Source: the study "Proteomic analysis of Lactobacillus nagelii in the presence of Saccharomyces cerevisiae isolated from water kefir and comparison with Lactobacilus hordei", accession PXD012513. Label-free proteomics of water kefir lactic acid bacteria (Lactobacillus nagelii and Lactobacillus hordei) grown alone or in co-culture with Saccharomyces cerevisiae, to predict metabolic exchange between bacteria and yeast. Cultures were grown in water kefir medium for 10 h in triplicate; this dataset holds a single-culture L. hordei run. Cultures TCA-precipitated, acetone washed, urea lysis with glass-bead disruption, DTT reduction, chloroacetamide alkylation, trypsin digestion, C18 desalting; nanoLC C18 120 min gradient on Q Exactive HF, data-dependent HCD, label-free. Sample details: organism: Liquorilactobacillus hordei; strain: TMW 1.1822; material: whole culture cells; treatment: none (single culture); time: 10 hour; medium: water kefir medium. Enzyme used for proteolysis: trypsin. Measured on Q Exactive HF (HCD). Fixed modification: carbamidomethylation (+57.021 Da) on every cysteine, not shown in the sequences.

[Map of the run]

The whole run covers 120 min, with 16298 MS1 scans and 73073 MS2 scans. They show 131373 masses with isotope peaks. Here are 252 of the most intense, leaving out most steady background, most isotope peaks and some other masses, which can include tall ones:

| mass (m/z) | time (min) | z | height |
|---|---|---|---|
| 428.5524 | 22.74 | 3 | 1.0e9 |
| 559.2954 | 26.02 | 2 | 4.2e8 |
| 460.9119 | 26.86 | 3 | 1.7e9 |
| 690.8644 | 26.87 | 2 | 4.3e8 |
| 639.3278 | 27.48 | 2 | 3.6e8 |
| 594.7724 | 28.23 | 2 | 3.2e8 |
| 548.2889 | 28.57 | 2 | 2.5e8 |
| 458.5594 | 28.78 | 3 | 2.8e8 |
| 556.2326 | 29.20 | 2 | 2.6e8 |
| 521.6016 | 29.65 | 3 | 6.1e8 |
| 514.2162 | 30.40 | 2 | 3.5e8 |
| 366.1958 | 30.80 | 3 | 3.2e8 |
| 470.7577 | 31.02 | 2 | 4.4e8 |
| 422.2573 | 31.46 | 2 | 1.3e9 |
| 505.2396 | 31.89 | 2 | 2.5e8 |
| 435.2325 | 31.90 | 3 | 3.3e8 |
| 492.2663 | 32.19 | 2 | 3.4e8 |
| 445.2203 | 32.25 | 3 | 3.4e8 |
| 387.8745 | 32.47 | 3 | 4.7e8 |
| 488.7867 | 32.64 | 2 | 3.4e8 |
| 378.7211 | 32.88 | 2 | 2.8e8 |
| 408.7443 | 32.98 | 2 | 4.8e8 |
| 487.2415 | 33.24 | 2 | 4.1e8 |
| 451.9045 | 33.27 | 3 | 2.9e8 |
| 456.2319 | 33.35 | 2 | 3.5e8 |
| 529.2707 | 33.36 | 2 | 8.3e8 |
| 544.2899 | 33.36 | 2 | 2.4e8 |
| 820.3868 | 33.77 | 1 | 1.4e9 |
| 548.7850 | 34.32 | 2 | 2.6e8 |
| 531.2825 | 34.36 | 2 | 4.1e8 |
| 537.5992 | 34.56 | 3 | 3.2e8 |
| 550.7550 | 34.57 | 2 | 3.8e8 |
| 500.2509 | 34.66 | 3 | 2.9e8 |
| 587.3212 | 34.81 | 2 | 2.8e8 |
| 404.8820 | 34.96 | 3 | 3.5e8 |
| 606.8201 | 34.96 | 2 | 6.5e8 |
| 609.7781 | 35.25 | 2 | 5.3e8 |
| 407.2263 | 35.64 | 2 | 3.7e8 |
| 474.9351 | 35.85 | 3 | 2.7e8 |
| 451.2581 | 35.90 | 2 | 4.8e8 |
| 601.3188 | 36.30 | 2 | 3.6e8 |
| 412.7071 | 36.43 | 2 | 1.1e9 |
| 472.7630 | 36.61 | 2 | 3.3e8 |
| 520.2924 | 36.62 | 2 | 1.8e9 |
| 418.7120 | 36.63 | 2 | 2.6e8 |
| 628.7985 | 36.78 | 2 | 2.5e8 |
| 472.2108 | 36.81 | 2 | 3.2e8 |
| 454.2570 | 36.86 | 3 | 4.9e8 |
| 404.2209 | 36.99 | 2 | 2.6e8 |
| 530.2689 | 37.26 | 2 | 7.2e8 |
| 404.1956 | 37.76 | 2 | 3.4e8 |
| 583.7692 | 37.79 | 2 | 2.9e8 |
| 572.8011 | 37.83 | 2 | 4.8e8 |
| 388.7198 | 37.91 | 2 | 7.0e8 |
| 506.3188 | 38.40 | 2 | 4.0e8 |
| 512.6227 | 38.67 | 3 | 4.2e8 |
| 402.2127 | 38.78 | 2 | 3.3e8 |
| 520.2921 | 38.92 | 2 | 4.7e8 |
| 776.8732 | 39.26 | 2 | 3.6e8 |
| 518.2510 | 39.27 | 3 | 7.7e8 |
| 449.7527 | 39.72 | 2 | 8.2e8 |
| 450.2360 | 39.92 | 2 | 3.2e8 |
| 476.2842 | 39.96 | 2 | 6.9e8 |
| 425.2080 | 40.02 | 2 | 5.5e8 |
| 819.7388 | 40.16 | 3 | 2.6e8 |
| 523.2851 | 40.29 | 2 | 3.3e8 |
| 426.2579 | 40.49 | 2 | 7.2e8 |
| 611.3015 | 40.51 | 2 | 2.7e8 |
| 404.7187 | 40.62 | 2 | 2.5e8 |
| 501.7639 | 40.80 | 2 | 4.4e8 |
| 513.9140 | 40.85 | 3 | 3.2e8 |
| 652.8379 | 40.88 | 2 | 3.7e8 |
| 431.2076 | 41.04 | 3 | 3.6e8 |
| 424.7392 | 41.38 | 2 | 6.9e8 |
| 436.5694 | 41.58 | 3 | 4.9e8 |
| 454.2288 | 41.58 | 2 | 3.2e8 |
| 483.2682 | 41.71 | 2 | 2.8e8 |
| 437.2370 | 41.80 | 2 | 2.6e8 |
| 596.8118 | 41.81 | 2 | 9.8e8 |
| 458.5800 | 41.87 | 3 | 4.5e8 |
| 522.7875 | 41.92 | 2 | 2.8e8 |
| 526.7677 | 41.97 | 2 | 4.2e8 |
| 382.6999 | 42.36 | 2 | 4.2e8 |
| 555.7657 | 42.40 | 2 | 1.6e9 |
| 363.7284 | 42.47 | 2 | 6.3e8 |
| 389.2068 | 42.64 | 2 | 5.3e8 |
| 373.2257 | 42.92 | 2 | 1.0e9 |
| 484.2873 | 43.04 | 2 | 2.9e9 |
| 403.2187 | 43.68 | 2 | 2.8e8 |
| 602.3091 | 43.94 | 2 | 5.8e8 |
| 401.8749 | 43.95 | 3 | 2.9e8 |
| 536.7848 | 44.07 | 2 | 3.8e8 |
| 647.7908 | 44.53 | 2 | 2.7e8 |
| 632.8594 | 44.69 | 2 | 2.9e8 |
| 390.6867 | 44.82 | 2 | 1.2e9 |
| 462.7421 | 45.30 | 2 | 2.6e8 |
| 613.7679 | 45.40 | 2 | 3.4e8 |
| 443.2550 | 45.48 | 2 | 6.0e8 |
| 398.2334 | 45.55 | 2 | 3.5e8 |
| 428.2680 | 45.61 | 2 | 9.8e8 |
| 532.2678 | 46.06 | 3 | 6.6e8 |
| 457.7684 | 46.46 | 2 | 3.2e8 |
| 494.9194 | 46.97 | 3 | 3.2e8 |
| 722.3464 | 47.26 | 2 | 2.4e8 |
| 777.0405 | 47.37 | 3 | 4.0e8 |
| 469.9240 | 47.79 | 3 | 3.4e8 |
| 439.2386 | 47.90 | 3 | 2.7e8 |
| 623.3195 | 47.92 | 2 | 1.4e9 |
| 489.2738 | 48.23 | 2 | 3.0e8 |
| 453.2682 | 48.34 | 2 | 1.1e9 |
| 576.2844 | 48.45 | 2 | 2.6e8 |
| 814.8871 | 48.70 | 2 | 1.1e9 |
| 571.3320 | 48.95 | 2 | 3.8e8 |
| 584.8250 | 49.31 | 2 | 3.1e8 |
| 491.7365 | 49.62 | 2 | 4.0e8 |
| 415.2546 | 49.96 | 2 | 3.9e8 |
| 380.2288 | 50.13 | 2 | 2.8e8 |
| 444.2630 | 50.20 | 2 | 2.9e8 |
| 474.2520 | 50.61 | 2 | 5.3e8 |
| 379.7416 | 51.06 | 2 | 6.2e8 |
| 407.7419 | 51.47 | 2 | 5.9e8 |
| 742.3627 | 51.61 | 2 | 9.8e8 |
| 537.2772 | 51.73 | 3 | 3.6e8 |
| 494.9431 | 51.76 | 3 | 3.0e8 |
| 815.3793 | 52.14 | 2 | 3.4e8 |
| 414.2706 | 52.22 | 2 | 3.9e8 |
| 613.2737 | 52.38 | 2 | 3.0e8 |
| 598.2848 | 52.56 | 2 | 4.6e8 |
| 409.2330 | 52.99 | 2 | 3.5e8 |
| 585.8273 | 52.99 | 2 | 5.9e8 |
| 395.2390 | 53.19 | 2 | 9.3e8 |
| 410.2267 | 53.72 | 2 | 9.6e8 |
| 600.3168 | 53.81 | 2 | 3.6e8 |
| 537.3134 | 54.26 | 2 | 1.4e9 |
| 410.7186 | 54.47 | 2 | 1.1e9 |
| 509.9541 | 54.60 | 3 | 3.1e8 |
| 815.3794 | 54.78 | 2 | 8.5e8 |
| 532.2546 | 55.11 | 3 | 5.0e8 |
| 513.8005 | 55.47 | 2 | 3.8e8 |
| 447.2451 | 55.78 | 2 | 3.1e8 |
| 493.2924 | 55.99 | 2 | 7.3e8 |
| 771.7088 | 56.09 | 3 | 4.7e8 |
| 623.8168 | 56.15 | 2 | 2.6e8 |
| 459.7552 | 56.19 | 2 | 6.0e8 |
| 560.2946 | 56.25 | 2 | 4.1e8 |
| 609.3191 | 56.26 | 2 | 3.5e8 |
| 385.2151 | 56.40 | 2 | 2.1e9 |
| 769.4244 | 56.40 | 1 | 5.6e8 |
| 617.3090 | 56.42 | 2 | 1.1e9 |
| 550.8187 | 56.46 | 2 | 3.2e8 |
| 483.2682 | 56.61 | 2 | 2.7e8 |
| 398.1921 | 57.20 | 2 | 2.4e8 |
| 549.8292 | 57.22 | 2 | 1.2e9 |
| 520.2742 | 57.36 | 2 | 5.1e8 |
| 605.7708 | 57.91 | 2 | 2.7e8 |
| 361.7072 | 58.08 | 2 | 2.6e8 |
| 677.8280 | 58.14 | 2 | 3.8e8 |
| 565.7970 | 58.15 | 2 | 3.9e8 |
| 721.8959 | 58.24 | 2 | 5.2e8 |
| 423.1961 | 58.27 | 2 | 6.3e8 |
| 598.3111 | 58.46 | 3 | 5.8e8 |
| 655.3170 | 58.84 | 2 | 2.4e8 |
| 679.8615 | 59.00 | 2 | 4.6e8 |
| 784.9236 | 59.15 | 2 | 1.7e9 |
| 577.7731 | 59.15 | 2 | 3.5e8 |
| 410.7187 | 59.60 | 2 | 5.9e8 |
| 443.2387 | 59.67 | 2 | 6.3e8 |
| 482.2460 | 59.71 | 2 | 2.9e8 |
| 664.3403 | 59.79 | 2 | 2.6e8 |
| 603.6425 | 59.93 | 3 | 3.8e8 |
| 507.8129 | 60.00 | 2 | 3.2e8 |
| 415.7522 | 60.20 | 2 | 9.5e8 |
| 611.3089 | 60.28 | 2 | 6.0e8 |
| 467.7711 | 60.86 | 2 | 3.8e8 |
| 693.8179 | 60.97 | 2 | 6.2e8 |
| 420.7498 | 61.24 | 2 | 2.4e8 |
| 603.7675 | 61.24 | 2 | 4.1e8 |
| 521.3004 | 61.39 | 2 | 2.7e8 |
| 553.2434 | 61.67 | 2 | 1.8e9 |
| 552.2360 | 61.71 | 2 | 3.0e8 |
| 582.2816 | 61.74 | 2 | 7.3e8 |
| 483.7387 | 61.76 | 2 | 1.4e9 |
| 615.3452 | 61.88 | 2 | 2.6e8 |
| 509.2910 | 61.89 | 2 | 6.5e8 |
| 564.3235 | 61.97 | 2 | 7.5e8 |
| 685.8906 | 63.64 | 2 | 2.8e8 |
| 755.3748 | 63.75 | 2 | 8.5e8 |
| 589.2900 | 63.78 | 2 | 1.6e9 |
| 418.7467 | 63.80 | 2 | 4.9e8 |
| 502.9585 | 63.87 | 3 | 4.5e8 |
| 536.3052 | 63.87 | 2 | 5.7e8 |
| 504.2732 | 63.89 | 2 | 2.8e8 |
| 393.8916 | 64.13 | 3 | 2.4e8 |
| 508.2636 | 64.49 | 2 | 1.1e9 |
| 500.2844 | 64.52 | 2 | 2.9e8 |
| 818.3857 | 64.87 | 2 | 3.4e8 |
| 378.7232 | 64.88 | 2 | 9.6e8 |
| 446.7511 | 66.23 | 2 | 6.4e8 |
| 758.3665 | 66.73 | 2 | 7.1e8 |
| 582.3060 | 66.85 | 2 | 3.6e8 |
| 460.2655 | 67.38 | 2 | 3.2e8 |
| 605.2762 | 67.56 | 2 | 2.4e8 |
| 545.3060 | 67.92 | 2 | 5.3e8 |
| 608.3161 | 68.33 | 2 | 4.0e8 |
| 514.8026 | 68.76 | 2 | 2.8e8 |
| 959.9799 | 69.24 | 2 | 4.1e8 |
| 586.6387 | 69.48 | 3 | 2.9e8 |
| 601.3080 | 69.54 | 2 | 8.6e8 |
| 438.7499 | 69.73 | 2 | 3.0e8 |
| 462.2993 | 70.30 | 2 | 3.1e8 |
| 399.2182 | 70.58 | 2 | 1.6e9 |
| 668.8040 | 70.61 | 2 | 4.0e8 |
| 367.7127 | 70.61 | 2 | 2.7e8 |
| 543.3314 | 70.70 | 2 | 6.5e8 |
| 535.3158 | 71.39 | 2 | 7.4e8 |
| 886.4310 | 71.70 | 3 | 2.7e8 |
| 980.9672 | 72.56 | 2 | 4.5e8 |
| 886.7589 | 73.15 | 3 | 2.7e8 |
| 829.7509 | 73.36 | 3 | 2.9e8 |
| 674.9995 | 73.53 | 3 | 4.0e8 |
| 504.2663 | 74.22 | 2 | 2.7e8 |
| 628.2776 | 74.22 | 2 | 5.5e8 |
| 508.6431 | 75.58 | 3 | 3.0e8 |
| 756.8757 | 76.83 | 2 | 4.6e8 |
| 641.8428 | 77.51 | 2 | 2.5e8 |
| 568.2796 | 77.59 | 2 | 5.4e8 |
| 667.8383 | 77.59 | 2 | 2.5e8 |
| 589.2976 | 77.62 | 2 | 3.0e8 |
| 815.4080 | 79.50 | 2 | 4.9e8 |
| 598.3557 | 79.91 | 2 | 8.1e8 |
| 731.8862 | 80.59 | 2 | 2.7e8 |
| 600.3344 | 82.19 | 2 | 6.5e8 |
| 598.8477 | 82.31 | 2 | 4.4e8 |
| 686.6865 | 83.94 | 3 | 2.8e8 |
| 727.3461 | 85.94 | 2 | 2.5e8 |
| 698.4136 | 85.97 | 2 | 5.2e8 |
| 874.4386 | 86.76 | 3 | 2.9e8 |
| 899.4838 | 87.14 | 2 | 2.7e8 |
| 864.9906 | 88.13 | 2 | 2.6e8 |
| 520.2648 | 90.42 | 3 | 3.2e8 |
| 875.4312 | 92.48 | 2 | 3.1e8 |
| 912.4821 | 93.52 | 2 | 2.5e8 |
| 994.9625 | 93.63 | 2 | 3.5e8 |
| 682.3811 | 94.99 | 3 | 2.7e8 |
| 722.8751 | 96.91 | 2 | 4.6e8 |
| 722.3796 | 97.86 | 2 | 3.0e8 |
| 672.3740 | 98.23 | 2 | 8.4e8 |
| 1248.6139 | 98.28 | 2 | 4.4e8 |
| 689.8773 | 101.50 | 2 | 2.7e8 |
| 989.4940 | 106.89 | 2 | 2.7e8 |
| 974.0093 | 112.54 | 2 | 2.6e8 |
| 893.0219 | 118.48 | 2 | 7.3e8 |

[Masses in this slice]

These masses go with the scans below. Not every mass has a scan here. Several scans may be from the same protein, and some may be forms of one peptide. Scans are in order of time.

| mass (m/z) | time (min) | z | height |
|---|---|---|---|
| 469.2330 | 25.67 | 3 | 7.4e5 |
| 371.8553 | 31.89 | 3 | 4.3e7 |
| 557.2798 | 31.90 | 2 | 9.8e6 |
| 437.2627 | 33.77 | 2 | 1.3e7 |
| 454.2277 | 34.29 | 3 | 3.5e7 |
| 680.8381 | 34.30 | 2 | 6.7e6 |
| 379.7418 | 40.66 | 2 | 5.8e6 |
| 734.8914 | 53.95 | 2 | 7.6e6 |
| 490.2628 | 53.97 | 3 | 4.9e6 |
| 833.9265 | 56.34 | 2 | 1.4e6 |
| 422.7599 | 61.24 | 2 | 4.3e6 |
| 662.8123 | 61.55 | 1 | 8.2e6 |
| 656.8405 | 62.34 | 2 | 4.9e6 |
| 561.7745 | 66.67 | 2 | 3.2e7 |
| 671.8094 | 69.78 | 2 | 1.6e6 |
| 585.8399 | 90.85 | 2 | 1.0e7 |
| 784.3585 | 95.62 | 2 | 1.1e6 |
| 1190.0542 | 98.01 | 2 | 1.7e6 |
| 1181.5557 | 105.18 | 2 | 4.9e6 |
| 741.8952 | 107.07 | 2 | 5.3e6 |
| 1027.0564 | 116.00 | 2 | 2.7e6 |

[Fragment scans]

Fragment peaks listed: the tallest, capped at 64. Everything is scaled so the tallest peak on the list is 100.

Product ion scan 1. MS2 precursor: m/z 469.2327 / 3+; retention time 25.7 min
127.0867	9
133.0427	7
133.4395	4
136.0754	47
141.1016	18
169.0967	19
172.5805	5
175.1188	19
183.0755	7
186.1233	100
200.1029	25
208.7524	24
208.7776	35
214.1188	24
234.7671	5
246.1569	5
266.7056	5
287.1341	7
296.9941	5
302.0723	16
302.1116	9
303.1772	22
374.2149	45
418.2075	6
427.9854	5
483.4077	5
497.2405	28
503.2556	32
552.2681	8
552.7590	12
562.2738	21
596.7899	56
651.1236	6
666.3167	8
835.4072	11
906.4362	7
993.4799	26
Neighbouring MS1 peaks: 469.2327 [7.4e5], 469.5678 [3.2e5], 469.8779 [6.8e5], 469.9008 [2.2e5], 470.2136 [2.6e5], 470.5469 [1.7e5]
Identified fragments: nothing assigned
Likeliest peptide: not identified

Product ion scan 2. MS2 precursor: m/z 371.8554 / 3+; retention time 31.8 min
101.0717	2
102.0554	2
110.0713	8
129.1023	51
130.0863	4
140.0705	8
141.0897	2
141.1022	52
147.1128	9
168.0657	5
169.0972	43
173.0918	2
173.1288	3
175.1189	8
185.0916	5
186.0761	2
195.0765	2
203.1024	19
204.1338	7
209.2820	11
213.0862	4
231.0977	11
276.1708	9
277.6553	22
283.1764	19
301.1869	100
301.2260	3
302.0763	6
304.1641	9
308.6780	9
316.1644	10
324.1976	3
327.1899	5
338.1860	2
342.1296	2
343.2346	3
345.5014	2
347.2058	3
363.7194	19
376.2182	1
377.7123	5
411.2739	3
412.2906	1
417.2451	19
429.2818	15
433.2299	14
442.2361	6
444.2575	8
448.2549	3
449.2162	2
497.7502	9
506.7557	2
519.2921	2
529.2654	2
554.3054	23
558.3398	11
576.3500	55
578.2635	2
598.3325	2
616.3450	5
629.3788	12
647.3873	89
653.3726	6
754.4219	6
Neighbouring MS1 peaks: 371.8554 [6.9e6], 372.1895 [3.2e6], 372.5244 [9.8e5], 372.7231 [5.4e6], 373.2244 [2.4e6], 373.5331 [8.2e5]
Identified fragments: 175.1189 (y1), 304.1641 (y2), 417.2451 (y3), 554.3054 (y4), 277.6553 (y4(2+)), 653.3726 (y5), 327.1899 (y5(2+)), 754.4219 (y6), 377.7123 (y6(2+)), 442.2361 (y7(2+)), 506.7557 (y8(2+)), 231.0977 (b2), 433.2299 (y7-H2O(2+)), 497.7502 (y8-H2O(2+)), 213.0862 (b2-H2O), 342.1296 (b3-H2O), 203.1024 (a2), 102.0554 (imm. E), 110.0713 (imm. H)
Likeliest peptide: TEETVHIER
Confidence: high, 99%
From: Pyruvate carboxylase (BSQ49_07335, A0A3Q8CDK1, Liquorilactobacillus hordei)

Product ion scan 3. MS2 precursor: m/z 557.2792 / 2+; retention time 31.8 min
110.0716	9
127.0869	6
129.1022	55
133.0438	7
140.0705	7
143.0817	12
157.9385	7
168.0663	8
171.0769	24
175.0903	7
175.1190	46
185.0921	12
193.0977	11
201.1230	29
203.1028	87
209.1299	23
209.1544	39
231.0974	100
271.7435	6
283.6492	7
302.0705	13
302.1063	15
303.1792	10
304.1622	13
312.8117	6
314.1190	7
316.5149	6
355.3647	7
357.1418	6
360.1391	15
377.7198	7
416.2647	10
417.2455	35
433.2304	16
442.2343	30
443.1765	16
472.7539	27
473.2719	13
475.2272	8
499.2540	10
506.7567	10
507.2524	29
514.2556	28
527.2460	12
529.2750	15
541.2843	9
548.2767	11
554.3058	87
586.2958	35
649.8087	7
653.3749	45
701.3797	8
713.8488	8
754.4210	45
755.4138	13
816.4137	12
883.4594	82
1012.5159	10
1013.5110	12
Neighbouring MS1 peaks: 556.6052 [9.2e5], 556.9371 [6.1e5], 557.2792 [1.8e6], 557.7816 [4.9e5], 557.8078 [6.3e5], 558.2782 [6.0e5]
The same neutral mass as scan 2, at another charge and at about the same time. Recurring here: scan 2's y2, y3, y4, y5, y6, y6(2+), y7(2+) and y8(2+).
Identified fragments: 175.1190 (y1), 304.1622 (y2), 417.2455 (y3), 554.3058 (y4), 653.3749 (y5), 754.4210 (y6), 377.7198 (y6(2+)), 883.4594 (y7), 442.2343 (y7(2+)), 1012.5159 (y8), 506.7567 (y8(2+)), 231.0974 (b2), 360.1391 (b3), 433.2304 (y7-H2O(2+)), 443.1765 (b4-H2O), 203.1028 (a2), 548.2767 (precursor-H2O(2+)), 201.1230 (int(TV)), 110.0716 (imm. H), 1013.5110 (y8+i)
Likeliest peptide: TEETVHIER
Confidence: high, 99%
From: Pyruvate carboxylase (BSQ49_07335, A0A3Q8CDK1, Liquorilactobacillus hordei)

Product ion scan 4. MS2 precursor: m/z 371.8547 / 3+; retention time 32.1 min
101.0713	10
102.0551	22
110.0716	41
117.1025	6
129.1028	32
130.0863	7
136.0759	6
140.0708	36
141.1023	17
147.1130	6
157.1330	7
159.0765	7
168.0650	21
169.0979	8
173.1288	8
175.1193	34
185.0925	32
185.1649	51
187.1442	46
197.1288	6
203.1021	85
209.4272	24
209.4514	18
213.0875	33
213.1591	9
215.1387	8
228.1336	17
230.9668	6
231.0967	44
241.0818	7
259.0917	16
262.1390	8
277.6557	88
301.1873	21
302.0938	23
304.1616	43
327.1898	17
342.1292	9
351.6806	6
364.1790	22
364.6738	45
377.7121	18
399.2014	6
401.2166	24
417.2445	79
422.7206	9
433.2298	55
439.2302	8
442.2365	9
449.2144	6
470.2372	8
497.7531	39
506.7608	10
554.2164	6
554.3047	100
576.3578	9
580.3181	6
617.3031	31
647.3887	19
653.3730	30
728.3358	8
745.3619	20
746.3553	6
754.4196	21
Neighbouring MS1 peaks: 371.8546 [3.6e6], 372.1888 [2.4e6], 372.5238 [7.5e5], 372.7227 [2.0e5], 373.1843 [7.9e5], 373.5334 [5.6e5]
Same neutral mass as scan 3, in a different charge state and at about the same time. The peaks in common include that scan's y2, y3, y4, y5, y6, y6(2+), y7(2+) and y8(2+).
Identified fragments: 175.1193 (y1), 304.1616 (y2), 417.2445 (y3), 554.3047 (y4), 277.6557 (y4(2+)), 653.3730 (y5), 327.1898 (y5(2+)), 754.4196 (y6), 377.7121 (y6(2+)), 442.2365 (y7(2+)), 506.7608 (y8(2+)), 231.0967 (b2), 433.2298 (y7-H2O(2+)), 497.7531 (y8-H2O(2+)), 213.0875 (b2-H2O), 342.1292 (b3-H2O), 203.1021 (a2), 241.0818 (int(EE-H2O)), 259.0917 (int(EE)), 102.0551 (imm. E), 110.0716 (imm. H)
Likeliest peptide: TEETVHIER
Confidence: high, 99%
From: Pyruvate carboxylase (BSQ49_07335, A0A3Q8CDK1, Liquorilactobacillus hordei)

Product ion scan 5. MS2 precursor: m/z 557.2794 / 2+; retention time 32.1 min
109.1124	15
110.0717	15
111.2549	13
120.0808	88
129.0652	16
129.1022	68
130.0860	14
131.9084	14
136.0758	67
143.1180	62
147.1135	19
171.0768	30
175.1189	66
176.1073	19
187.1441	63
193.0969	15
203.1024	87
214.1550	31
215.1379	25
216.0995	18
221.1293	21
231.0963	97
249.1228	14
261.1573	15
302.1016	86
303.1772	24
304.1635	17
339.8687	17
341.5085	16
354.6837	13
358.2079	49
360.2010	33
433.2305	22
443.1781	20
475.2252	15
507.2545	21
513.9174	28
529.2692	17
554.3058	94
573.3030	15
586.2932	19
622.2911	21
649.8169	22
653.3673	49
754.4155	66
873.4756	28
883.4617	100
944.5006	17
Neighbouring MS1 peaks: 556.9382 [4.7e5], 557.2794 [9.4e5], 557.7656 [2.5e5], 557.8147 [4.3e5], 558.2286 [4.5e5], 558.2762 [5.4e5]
The same neutral mass as scan 2, in a different charge state and at about the same time. Recurring here: that scan's b2, y1, y2, y4, y5 and y6.
Identified fragments: 175.1189 (y1), 304.1635 (y2), 554.3058 (y4), 653.3673 (y5), 754.4155 (y6), 883.4617 (y7), 231.0963 (b2), 433.2305 (y7-H2O(2+)), 443.1781 (b4-H2O), 203.1024 (a2), 110.0717 (imm. H)
Likeliest peptide: TEETVHIER
Confidence: high, 99%
From: Pyruvate carboxylase (BSQ49_07335, A0A3Q8CDK1, Liquorilactobacillus hordei)

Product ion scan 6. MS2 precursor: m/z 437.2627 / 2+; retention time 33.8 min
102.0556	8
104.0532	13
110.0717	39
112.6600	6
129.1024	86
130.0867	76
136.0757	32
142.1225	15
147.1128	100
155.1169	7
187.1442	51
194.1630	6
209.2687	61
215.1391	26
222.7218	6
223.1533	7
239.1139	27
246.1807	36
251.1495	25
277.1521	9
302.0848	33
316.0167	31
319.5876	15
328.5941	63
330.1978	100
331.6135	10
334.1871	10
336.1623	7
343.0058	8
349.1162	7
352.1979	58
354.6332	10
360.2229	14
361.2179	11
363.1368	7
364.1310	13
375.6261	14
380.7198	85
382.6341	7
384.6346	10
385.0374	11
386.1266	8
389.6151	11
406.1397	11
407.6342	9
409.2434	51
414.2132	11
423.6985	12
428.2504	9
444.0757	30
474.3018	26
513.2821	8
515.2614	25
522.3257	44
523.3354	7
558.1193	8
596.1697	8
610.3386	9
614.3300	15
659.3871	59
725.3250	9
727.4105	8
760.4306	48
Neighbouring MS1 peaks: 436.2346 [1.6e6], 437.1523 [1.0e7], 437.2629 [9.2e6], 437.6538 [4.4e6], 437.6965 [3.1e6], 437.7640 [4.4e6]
Identified fragments: 147.1128 (y1), 246.1807 (y2), 409.2434 (y3), 522.3257 (y4), 659.3871 (y5), 330.1978 (y5(2+)), 760.4306 (y6), 380.7198 (y6(2+)), 215.1391 (b2), 352.1979 (b3), 727.4105 (b6), 129.1024 (y1-H2O), 130.0867 (y1-NH3), 334.1871 (b3-H2O), 610.3386 (b5-H2O), 187.1442 (a2), 428.2504 (precursor-H2O(2+)), 223.1533 (int(HI-CO)), 239.1139 (int(TH)), 251.1495 (int(HI)), 277.1521 (int(IY)), 414.2132 (int(HIY)), 513.2821 (int(HIYV)), 515.2614 (int(THIY)), 110.0717 (imm. H), 136.0757 (imm. Y)
Likeliest peptide: ITHIYVK
Confidence: high, 99%
From: Pyruvate carboxylase (BSQ49_07335, A0A3Q8CDK1, Liquorilactobacillus hordei)

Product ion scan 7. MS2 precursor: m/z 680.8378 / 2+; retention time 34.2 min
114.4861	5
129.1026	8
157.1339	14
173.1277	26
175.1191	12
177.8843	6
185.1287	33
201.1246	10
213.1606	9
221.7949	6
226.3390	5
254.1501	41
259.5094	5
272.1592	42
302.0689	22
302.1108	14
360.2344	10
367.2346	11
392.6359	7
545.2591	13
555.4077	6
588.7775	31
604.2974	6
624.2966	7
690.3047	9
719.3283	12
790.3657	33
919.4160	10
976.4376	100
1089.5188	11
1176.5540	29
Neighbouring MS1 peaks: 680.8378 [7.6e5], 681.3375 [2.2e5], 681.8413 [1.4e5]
Identified fragments: 175.1191 (y1), 360.2344 (y3), 604.2974 (y5), 719.3283 (y6), 790.3657 (y7), 919.4160 (y8), 976.4376 (y9), 1089.5188 (y10), 545.2591 (y10(2+)), 1176.5540 (y11), 588.7775 (y11(2+)), 624.2966 (y12(2+)), 185.1287 (b2), 272.1592 (b3), 254.1501 (b3-H2O), 367.2346 (b4-H2O), 157.1339 (a2), 173.1277 (int(SI-CO)), 201.1246 (int(SI))
Likeliest peptide: LASIGEADEDGKR
Confidence: high, 99%
From: Pyruvate carboxylase (BSQ49_07335, A0A3Q8CDK1, Liquorilactobacillus hordei)

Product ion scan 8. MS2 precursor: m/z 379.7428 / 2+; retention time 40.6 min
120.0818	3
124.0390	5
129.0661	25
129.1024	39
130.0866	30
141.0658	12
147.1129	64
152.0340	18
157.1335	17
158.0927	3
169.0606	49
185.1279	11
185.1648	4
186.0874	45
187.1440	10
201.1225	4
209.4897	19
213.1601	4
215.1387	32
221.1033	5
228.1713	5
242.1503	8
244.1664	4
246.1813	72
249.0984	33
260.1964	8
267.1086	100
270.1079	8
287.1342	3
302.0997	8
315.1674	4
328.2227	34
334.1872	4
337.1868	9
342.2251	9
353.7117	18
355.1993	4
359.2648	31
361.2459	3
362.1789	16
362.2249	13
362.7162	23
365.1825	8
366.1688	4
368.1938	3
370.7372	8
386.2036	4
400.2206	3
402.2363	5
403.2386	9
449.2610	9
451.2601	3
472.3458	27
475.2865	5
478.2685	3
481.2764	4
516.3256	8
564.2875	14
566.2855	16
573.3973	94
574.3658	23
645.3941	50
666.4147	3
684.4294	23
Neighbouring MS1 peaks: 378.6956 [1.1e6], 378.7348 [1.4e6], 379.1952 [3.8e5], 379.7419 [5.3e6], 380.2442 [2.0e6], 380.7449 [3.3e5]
Identified fragments: 147.1129 (y1), 246.1813 (y2), 359.2648 (y3), 472.3458 (y4), 573.3973 (y5), 186.0874 (b2), 287.1342 (b3), 400.2206 (b4), 129.1024 (y1-H2O), 130.0866 (y1-NH3), 228.1713 (y2-H2O), 684.4294 (y6-NH3), 342.2251 (y6-H2O(2+)), 169.0606 (b2-NH3), 270.1079 (b3-NH3), 158.0927 (a2), 370.7372 (precursor-H2O(2+)), 185.1648 (int(IV-CO)), 187.1440 (int(TL-CO)), 213.1601 (int(IV)), 215.1387 (int(TL)), 328.2227 (int(TLI))
Likeliest peptide: GQTLIVK
Confidence: high, 99%
From: Pyruvate carboxylase (BSQ49_07335, A0A3Q8CDK1, Liquorilactobacillus hordei)

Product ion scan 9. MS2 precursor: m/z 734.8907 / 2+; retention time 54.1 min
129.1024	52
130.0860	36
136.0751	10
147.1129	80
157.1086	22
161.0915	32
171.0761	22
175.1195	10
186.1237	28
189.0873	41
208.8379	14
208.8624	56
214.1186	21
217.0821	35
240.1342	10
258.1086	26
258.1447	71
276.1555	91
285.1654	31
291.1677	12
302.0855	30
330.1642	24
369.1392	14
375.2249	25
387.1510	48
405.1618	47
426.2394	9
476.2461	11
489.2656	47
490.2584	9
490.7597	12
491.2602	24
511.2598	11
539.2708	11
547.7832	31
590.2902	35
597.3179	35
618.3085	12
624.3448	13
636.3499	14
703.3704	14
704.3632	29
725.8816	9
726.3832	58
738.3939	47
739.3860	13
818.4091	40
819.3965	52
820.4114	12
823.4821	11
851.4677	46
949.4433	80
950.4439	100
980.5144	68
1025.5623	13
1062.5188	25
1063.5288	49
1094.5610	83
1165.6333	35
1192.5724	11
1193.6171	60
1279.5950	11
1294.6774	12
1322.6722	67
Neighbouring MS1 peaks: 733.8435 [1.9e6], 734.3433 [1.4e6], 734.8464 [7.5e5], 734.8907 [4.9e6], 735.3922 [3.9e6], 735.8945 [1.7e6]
Identified fragments: 147.1129 (y1), 276.1555 (y2), 375.2249 (y3), 489.2656 (y4), 618.3085 (y5), 285.1654 (b2), 511.2598 (b4), 624.3448 (b5), 738.3939 (b6), 851.4677 (b7), 426.2394 (b7(2+)), 980.5144 (b8), 490.7597 (b8(2+)), 1094.5610 (b9), 547.7832 (b9(2+)), 1193.6171 (b10), 597.3179 (b10(2+)), 1322.6722 (b11), 129.1024 (y1-H2O), 130.0860 (y1-NH3), 258.1447 (y2-H2O), 1294.6774 (y11-H2O), 539.2708 (b9-NH3(2+)), 823.4821 (a7), 1165.6333 (a10), 725.8816 (precursor-H2O(2+)), 726.3832 (precursor-NH3(2+)), 186.1237 (int(NV-CO)), 214.1186 (int(NV))
Likeliest peptide: RQPELNIENVEK
Confidence: high, 99%
From: Pyruvate carboxylase (BSQ49_07335, A0A3Q8CDK1, Liquorilactobacillus hordei)
Probably mixed in: TSSEIMDINNASGK [z=2] - 189.0873 (b2), 291.1677 (y3), 405.1618 (b4), 476.2461 (y5), 590.2902 (y6), 703.3704 (y7), 949.4433 (y9), 1062.5188 (y10)

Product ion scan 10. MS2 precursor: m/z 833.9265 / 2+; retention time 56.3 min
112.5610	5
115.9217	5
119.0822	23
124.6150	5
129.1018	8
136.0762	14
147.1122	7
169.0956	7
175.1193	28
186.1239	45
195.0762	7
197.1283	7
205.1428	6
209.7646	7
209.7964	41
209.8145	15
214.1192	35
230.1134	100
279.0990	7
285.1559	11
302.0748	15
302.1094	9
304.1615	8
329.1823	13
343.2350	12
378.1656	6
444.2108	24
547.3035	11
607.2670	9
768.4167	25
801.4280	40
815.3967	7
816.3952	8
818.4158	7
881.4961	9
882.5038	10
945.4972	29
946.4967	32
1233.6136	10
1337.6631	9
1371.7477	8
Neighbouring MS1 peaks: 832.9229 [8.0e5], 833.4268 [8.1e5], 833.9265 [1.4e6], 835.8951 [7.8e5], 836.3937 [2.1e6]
Identified fragments: nothing assigned
Likeliest peptide: unidentified

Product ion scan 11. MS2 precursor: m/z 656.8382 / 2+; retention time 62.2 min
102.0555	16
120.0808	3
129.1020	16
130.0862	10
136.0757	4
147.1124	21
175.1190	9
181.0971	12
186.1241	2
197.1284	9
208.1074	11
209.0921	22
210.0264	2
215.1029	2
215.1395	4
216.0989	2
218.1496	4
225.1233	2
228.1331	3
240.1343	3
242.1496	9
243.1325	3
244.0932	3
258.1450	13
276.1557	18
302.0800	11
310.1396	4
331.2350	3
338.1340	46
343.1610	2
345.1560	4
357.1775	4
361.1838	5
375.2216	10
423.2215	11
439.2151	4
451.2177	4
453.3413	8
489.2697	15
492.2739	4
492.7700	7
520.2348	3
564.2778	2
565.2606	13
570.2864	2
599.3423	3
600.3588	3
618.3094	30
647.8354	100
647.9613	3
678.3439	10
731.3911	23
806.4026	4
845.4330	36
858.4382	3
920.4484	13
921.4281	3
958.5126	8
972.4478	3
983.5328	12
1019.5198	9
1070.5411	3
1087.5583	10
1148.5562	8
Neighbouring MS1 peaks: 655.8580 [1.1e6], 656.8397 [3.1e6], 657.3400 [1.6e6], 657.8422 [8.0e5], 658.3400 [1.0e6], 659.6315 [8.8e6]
Against scan 9, the neutral mass is about 156.11 Da lighter. The peaks in common include scan 9's y1, y2, y3, y4 and y5.
Identified fragments: 147.1124 (y1), 276.1557 (y2), 375.2216 (y3), 489.2697 (y4), 618.3094 (y5), 731.3911 (y6), 845.4330 (y7), 423.2215 (y7(2+)), 958.5126 (y8), 1087.5583 (y9), 129.1020 (y1-H2O), 130.0862 (y1-NH3), 258.1450 (y2-H2O), 1070.5411 (y9-NH3), 208.1074 (b2-H2O), 209.0921 (b2-NH3), 338.1340 (b3-NH3), 451.2177 (b4-NH3), 564.2778 (b5-H2O), 565.2606 (b5-NH3), 678.3439 (b6-NH3), 806.4026 (b7-H2O), 920.4484 (b8-H2O), 921.4281 (b8-NH3), 1019.5198 (b9-H2O), 1148.5562 (b10-H2O), 647.8354 (precursor-H2O(2+)), 215.1395 (int(EL-CO)), 216.0989 (int(EN-CO)), 225.1233 (int(EL-H2O)), 228.1331 (int(LN)), 243.1325 (int(EL)), 244.0932 (int(EN)), 343.1610 (int(ENV)), 357.1775 (int(ELN)), 102.0555 (imm. E)
Likeliest peptide: QPELNIENVEK
Confidence: high, 99%
From: Pyruvate carboxylase (BSQ49_07335, A0A3Q8CDK1, Liquorilactobacillus hordei)

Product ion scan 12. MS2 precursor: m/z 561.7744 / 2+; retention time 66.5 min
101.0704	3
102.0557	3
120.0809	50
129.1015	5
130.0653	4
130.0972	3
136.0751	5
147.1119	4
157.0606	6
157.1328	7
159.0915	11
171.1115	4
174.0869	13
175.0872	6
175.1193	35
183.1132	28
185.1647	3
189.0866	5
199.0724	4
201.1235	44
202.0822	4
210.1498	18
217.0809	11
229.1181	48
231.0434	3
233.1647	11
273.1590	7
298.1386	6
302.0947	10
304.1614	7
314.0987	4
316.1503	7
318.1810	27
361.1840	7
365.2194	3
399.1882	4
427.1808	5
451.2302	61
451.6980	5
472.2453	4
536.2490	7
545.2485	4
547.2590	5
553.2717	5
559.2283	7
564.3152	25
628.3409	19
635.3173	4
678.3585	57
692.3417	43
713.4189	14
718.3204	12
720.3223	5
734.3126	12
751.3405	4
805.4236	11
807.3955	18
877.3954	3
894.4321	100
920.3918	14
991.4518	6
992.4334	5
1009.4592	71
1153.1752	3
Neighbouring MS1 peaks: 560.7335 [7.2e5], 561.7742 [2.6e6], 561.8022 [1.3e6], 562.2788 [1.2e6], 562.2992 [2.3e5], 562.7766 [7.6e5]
Identified fragments: 175.1193 (y1), 304.1614 (y2), 451.2302 (y3), 564.3152 (y4), 678.3585 (y5), 807.3955 (y6), 894.4321 (y7), 1009.4592 (y8), 229.1181 (b2), 316.1503 (b3), 991.4518 (y8-H2O), 992.4334 (y8-NH3), 298.1386 (b3-H2O), 427.1808 (b4-H2O), 201.1235 (a2), 189.0866 (int(SE-CO)), 199.0724 (int(SE-H2O)), 217.0809 (int(SE)), 102.0557 (imm. E), 120.0809 (imm. F)
Likeliest peptide: LDSENIFER
Confidence: high, 99%
From: Pyruvate carboxylase (BSQ49_07335, A0A3Q8CDK1, Liquorilactobacillus hordei)

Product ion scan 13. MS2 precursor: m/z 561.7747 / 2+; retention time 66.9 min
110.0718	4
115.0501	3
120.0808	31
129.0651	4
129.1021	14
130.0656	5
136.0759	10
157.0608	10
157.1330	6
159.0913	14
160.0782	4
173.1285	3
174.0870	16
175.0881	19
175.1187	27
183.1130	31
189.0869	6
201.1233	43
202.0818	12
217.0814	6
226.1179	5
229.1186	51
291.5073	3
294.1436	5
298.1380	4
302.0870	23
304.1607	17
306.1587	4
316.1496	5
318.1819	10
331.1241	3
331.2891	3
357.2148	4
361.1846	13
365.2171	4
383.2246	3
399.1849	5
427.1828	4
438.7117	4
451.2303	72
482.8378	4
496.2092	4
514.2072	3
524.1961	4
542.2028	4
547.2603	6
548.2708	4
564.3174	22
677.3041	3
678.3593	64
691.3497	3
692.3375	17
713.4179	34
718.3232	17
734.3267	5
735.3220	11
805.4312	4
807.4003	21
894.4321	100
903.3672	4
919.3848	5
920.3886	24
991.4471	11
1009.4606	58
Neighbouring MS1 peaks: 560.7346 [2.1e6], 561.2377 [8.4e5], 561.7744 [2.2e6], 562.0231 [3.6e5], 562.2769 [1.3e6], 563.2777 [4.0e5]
The same precursor as scan 12 and at about the same time. The peaks in common include that scan's y1, y2, y3, y4, y5, y6, y7 and y8.
Identified fragments: 175.1187 (y1), 304.1607 (y2), 451.2303 (y3), 564.3174 (y4), 678.3593 (y5), 807.4003 (y6), 894.4321 (y7), 1009.4606 (y8), 229.1186 (b2), 316.1496 (b3), 438.7117 (y7-H2O(2+)), 991.4471 (y8-H2O), 298.1380 (b3-H2O), 427.1828 (b4-H2O), 542.2028 (b5-NH3), 201.1233 (a2), 189.0869 (int(SE-CO)), 217.0814 (int(SE)), 331.1241 (int(SEN)), 120.0808 (imm. F)
Likeliest peptide: LDSENIFER
Confidence: high, 99%
From: Pyruvate carboxylase (BSQ49_07335, A0A3Q8CDK1, Liquorilactobacillus hordei)

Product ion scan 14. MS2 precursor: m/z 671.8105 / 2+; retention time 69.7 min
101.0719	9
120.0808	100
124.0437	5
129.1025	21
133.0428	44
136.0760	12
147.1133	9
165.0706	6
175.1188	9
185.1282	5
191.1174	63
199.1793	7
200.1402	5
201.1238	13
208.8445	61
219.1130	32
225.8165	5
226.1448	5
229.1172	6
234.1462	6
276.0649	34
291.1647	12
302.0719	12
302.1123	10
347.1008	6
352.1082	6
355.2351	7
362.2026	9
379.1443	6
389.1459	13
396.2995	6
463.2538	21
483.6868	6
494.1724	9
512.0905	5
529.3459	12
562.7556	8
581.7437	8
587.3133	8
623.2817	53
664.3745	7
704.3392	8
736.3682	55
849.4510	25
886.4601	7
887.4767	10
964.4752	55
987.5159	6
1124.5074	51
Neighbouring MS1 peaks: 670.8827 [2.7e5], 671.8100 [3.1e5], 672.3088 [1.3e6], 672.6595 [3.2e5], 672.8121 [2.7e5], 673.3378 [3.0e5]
Identified fragments: 147.1133 (y1), 234.1462 (y2), 291.1647 (y3), 362.2026 (y4), 463.2538 (y5), 623.2817 (y6), 736.3682 (y7), 849.4510 (y8), 964.4752 (y9), 1124.5074 (y10), 562.7556 (y10(2+)), 219.1130 (b2), 379.1443 (b3), 494.1724 (b4), 129.1025 (y1-H2O), 191.1174 (a2), 201.1238 (int(DL-CO)), 229.1172 (int(DL)), 276.0649 (int(CD)), 347.1008 (int(ACD)), 120.0808 (imm. F), 133.0428 (imm. C(cam))
Likeliest peptide: FACDLLCTAGSK
Confidence: high, 99%
From: Carbohydrate kinase PfkB domain-containing protein (BSQ49_12120, A0A3Q8CDR3, Liquorilactobacillus hordei)

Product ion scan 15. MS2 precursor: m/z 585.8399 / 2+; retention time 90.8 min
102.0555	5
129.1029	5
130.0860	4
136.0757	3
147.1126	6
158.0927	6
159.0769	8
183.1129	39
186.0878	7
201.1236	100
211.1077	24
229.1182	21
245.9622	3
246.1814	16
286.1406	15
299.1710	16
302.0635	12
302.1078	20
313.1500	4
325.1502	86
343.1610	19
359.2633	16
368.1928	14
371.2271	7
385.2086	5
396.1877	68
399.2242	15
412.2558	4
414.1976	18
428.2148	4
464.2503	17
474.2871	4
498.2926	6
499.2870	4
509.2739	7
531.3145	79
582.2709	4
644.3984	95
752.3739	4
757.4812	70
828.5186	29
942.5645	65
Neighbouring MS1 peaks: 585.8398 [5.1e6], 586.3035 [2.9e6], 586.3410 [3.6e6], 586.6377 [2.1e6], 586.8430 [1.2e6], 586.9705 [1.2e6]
Identified fragments: 147.1126 (y1), 246.1814 (y2), 359.2633 (y3), 474.2871 (y4), 531.3145 (y5), 644.3984 (y6), 757.4812 (y7), 828.5186 (y8), 942.5645 (y9), 229.1182 (b2), 343.1610 (b3), 414.1976 (b4), 129.1029 (y1-H2O), 130.0860 (y1-NH3), 211.1077 (b2-H2O), 325.1502 (b3-H2O), 396.1877 (b4-H2O), 509.2739 (b5-H2O), 102.0555 (a1), 201.1236 (a2), 158.0927 (int(NA-CO)), 186.0878 (int(NA)), 286.1406 (int(LGD)), 299.1710 (int(NAL)), 385.2086 (int(GDIV)), 399.2242 (int(LLGD)), 412.2558 (int(NALL))
Likeliest peptide: EVNALLGDIVK
Confidence: high, 99%
From: Pyruvate carboxylase (BSQ49_07335, A0A3Q8CDK1, Liquorilactobacillus hordei)

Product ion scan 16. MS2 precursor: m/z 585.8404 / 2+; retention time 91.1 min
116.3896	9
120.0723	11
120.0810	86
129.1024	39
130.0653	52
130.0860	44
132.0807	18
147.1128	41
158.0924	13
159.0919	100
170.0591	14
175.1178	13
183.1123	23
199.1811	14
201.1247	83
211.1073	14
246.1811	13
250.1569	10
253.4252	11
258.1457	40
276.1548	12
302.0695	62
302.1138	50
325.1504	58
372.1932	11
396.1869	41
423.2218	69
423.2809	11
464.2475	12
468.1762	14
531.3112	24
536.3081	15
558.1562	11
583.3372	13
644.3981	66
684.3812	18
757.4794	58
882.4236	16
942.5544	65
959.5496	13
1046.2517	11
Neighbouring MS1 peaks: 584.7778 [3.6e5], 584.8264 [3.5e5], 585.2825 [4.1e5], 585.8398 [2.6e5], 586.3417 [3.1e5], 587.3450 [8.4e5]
The same precursor as scan 15 and at about the same time. Shared peaks include scan 15's y1, y2, y5, y6, y7 and y9.
Identified fragments: 147.1128 (y1), 246.1811 (y2), 531.3112 (y5), 644.3981 (y6), 757.4794 (y7), 942.5544 (y9), 129.1024 (y1-H2O), 130.0860 (y1-NH3), 211.1073 (b2-H2O), 325.1504 (b3-H2O), 396.1869 (b4-H2O), 201.1247 (a2)
Likeliest peptide: EVNALLGDIVK
Confidence: high, 99%
From: Pyruvate carboxylase (BSQ49_07335, A0A3Q8CDK1, Liquorilactobacillus hordei)

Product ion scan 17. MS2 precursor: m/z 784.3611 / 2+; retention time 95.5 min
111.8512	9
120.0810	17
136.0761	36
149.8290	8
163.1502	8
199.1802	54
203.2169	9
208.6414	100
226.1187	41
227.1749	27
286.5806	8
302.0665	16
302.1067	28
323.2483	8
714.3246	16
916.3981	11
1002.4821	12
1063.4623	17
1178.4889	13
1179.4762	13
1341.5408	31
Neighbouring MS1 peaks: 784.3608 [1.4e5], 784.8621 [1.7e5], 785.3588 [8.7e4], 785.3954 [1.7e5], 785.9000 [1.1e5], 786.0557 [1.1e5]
Identified fragments: 714.3246 (y6), 916.3981 (y8), 1063.4623 (y9), 1178.4889 (y10), 1341.5408 (y11), 227.1749 (b2), 199.1802 (a2), 120.0810 (imm. F), 136.0761 (imm. Y)
Likeliest peptide: ILYDFSDFSSMSR
Confidence: fairly high, 90%
From: Carbohydrate kinase PfkB domain-containing protein (BSQ49_12120, A0A3Q8CDR3, Liquorilactobacillus hordei)

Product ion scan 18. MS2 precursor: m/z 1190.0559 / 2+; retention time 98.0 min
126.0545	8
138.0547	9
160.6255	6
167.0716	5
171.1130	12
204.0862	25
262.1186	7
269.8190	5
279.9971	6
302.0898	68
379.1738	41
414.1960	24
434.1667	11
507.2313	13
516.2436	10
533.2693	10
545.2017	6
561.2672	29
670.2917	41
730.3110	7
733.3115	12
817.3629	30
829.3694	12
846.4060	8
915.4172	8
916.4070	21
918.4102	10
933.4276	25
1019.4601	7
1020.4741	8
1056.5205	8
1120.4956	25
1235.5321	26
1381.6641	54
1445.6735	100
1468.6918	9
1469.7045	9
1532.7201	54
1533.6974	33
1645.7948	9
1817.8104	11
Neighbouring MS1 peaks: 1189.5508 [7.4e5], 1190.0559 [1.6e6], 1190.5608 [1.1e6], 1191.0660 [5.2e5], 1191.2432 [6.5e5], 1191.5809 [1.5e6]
Identified fragments: 379.1738 (y3), 507.2313 (y4), 670.2917 (y5), 817.3629 (y6), 918.4102 (y7), 1019.4601 (y8), 1120.4956 (y9), 1235.5321 (y10), 1445.6735 (y12), 1532.7201 (y13), 1645.7948 (y14), 1817.8104 (y16), 171.1130 (b2), 414.1960 (b4), 561.2672 (b5), 733.3115 (b7), 846.4060 (b8), 933.4276 (b9), 1381.6641 (y12-CH4SO), 1468.6918 (y13-CH4SO), 829.3694 (b8-NH3), 915.4172 (b9-H2O), 916.4070 (b9-NH3), 533.2693 (a5), 262.1186 (int(NF)), 434.1667 (int(NFGD)), 1469.7045 (y13-CH4SO+i)
Likeliest peptide: AVENFGDLSPLDTTTFYQGM[Oxidation]R selected as M+1
Confidence: high, 99%
From: Pyruvate carboxylase (BSQ49_07335, A0A3Q8CDK1, Liquorilactobacillus hordei)

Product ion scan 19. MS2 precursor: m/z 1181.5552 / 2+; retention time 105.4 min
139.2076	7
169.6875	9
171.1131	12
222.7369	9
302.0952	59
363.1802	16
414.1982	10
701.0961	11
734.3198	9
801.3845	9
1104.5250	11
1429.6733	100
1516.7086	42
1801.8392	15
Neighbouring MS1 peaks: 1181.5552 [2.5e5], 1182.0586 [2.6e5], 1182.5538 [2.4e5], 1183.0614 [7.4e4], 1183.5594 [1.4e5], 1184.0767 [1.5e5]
Identified fragments: 363.1802 (y3), 1104.5250 (y9), 1429.6733 (y12), 1516.7086 (y13), 1801.8392 (y16), 171.1131 (b2), 414.1982 (b4)
Likeliest peptide: AVENFGDLSPLDTTTFYQGMR
Confidence: fairly high, 90%
From: Pyruvate carboxylase (BSQ49_07335, A0A3Q8CDK1, Liquorilactobacillus hordei)

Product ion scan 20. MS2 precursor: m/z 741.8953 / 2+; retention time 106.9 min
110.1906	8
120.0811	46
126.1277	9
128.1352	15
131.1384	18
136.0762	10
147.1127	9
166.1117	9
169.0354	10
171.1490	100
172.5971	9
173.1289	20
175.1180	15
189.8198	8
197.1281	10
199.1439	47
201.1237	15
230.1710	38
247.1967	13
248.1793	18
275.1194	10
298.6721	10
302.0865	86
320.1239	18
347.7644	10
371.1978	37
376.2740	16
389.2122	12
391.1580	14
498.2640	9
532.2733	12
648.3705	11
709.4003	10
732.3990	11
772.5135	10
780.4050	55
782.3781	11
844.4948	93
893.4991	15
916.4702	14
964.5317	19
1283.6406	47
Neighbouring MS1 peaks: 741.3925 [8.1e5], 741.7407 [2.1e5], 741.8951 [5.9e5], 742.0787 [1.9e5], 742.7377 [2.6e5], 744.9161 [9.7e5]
Identified fragments: 147.1127 (y1), 389.2122 (y3), 780.4050 (y6), 893.4991 (y7), 964.5317 (y8), 1283.6406 (y11), 199.1439 (b2), 371.1978 (b4), 171.1490 (a2), 732.3990 (precursor-H2O(2+)), 320.1239 (int(GDF)), 391.1580 (int(GDFA)), 120.0811 (imm. F)
Likeliest peptide: VVGDFAIFMIQNK selected as M+1
Confidence: high, 99%
From: Pyruvate carboxylase (BSQ49_07335, A0A3Q8CDK1, Liquorilactobacillus hordei)

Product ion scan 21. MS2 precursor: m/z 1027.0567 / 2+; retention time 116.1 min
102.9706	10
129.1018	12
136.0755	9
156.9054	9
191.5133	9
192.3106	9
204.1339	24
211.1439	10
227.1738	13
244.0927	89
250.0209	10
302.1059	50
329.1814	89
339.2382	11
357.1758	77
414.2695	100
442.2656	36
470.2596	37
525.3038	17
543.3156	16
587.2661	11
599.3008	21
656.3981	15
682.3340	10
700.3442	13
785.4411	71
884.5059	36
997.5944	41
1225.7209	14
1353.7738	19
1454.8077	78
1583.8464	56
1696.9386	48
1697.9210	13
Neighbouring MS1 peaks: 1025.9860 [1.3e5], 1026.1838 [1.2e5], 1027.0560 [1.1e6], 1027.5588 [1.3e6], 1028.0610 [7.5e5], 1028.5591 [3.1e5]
Identified fragments: 204.1339 (y2), 414.2695 (y4), 543.3156 (y5), 656.3981 (y6), 785.4411 (y7), 884.5059 (y8), 997.5944 (y9), 1353.7738 (y12), 1454.8077 (y13), 1583.8464 (y14), 1696.9386 (y15), 244.0927 (b3), 357.1758 (b4), 470.2596 (b5), 599.3008 (b6), 700.3442 (b7), 525.3038 (y5-H2O), 682.3340 (b7-H2O), 329.1814 (a4), 442.2656 (a5), 211.1439 (int(PI)), 227.1738 (int(IL)), 339.2382 (int(PIK))
Likeliest peptide: AGDILETQDLLVEIEPIKG
Confidence: high, 99%
From: Pyruvate carboxylase (BSQ49_07335, A0A3Q8CDK1, Liquorilactobacillus hordei)

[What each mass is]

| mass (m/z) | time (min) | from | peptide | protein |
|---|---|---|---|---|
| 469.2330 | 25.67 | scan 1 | not assigned | - |
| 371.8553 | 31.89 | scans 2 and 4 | TEETVHIER | Pyruvate carboxylase (A0A3Q8CDK1) |
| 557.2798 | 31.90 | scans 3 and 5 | TEETVHIER | Pyruvate carboxylase (A0A3Q8CDK1) |
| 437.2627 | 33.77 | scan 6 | ITHIYVK | Pyruvate carboxylase (A0A3Q8CDK1) |
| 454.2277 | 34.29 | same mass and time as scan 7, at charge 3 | LASIGEADEDGKR | Pyruvate carboxylase (A0A3Q8CDK1) |
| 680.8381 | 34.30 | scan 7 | LASIGEADEDGKR | Pyruvate carboxylase (A0A3Q8CDK1) |
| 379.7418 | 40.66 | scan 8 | GQTLIVK | Pyruvate carboxylase (A0A3Q8CDK1) |
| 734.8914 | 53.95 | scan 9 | RQPELNIENVEK | Pyruvate carboxylase (A0A3Q8CDK1) |
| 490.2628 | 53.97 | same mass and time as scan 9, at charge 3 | RQPELNIENVEK | Pyruvate carboxylase (A0A3Q8CDK1) |
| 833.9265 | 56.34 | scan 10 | not assigned | - |
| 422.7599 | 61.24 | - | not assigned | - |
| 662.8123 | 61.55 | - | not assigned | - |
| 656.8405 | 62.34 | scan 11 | QPELNIENVEK | Pyruvate carboxylase (A0A3Q8CDK1) |
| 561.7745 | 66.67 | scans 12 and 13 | LDSENIFER | Pyruvate carboxylase (A0A3Q8CDK1) |
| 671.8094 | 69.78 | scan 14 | FACDLLCTAGSK | Carbohydrate kinase PfkB domain-containing protein (A0A3Q8CDR3) |
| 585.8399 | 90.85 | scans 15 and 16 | EVNALLGDIVK | Pyruvate carboxylase (A0A3Q8CDK1) |
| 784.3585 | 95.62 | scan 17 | ILYDFSDFSSMSR | Carbohydrate kinase PfkB domain-containing protein (A0A3Q8CDR3) |
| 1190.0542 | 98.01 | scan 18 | AVENFGDLSPLDTTTFYQGM[Oxidation]R selected as M+1 | Pyruvate carboxylase (A0A3Q8CDK1) |
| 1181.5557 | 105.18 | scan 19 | AVENFGDLSPLDTTTFYQGMR | Pyruvate carboxylase (A0A3Q8CDK1) |
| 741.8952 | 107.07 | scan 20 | VVGDFAIFMIQNK selected as M+1 | Pyruvate carboxylase (A0A3Q8CDK1) |
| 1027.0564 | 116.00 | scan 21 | AGDILETQDLLVEIEPIKG | Pyruvate carboxylase (A0A3Q8CDK1) |

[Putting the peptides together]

- Scans 2, 3, 4, 5, 6, 7, 8, 9, 11, 12, 13, 15, 16, 18, 19, 20 and 21: 11 peptides of Pyruvate carboxylase (BSQ49_07335, A0A3Q8CDK1, Liquorilactobacillus hordei). These scans cover residues 785-796, 856-866, 873-894, 983-1012, 1015-1034 and 1117-1142 of its 1142 residues.
- Scans 14 and 17: 2 peptides of Carbohydrate kinase PfkB domain-containing protein (BSQ49_12120, A0A3Q8CDR3, Liquorilactobacillus hordei). These scans cover residues 113-125 and 159-170 of its 250 residues.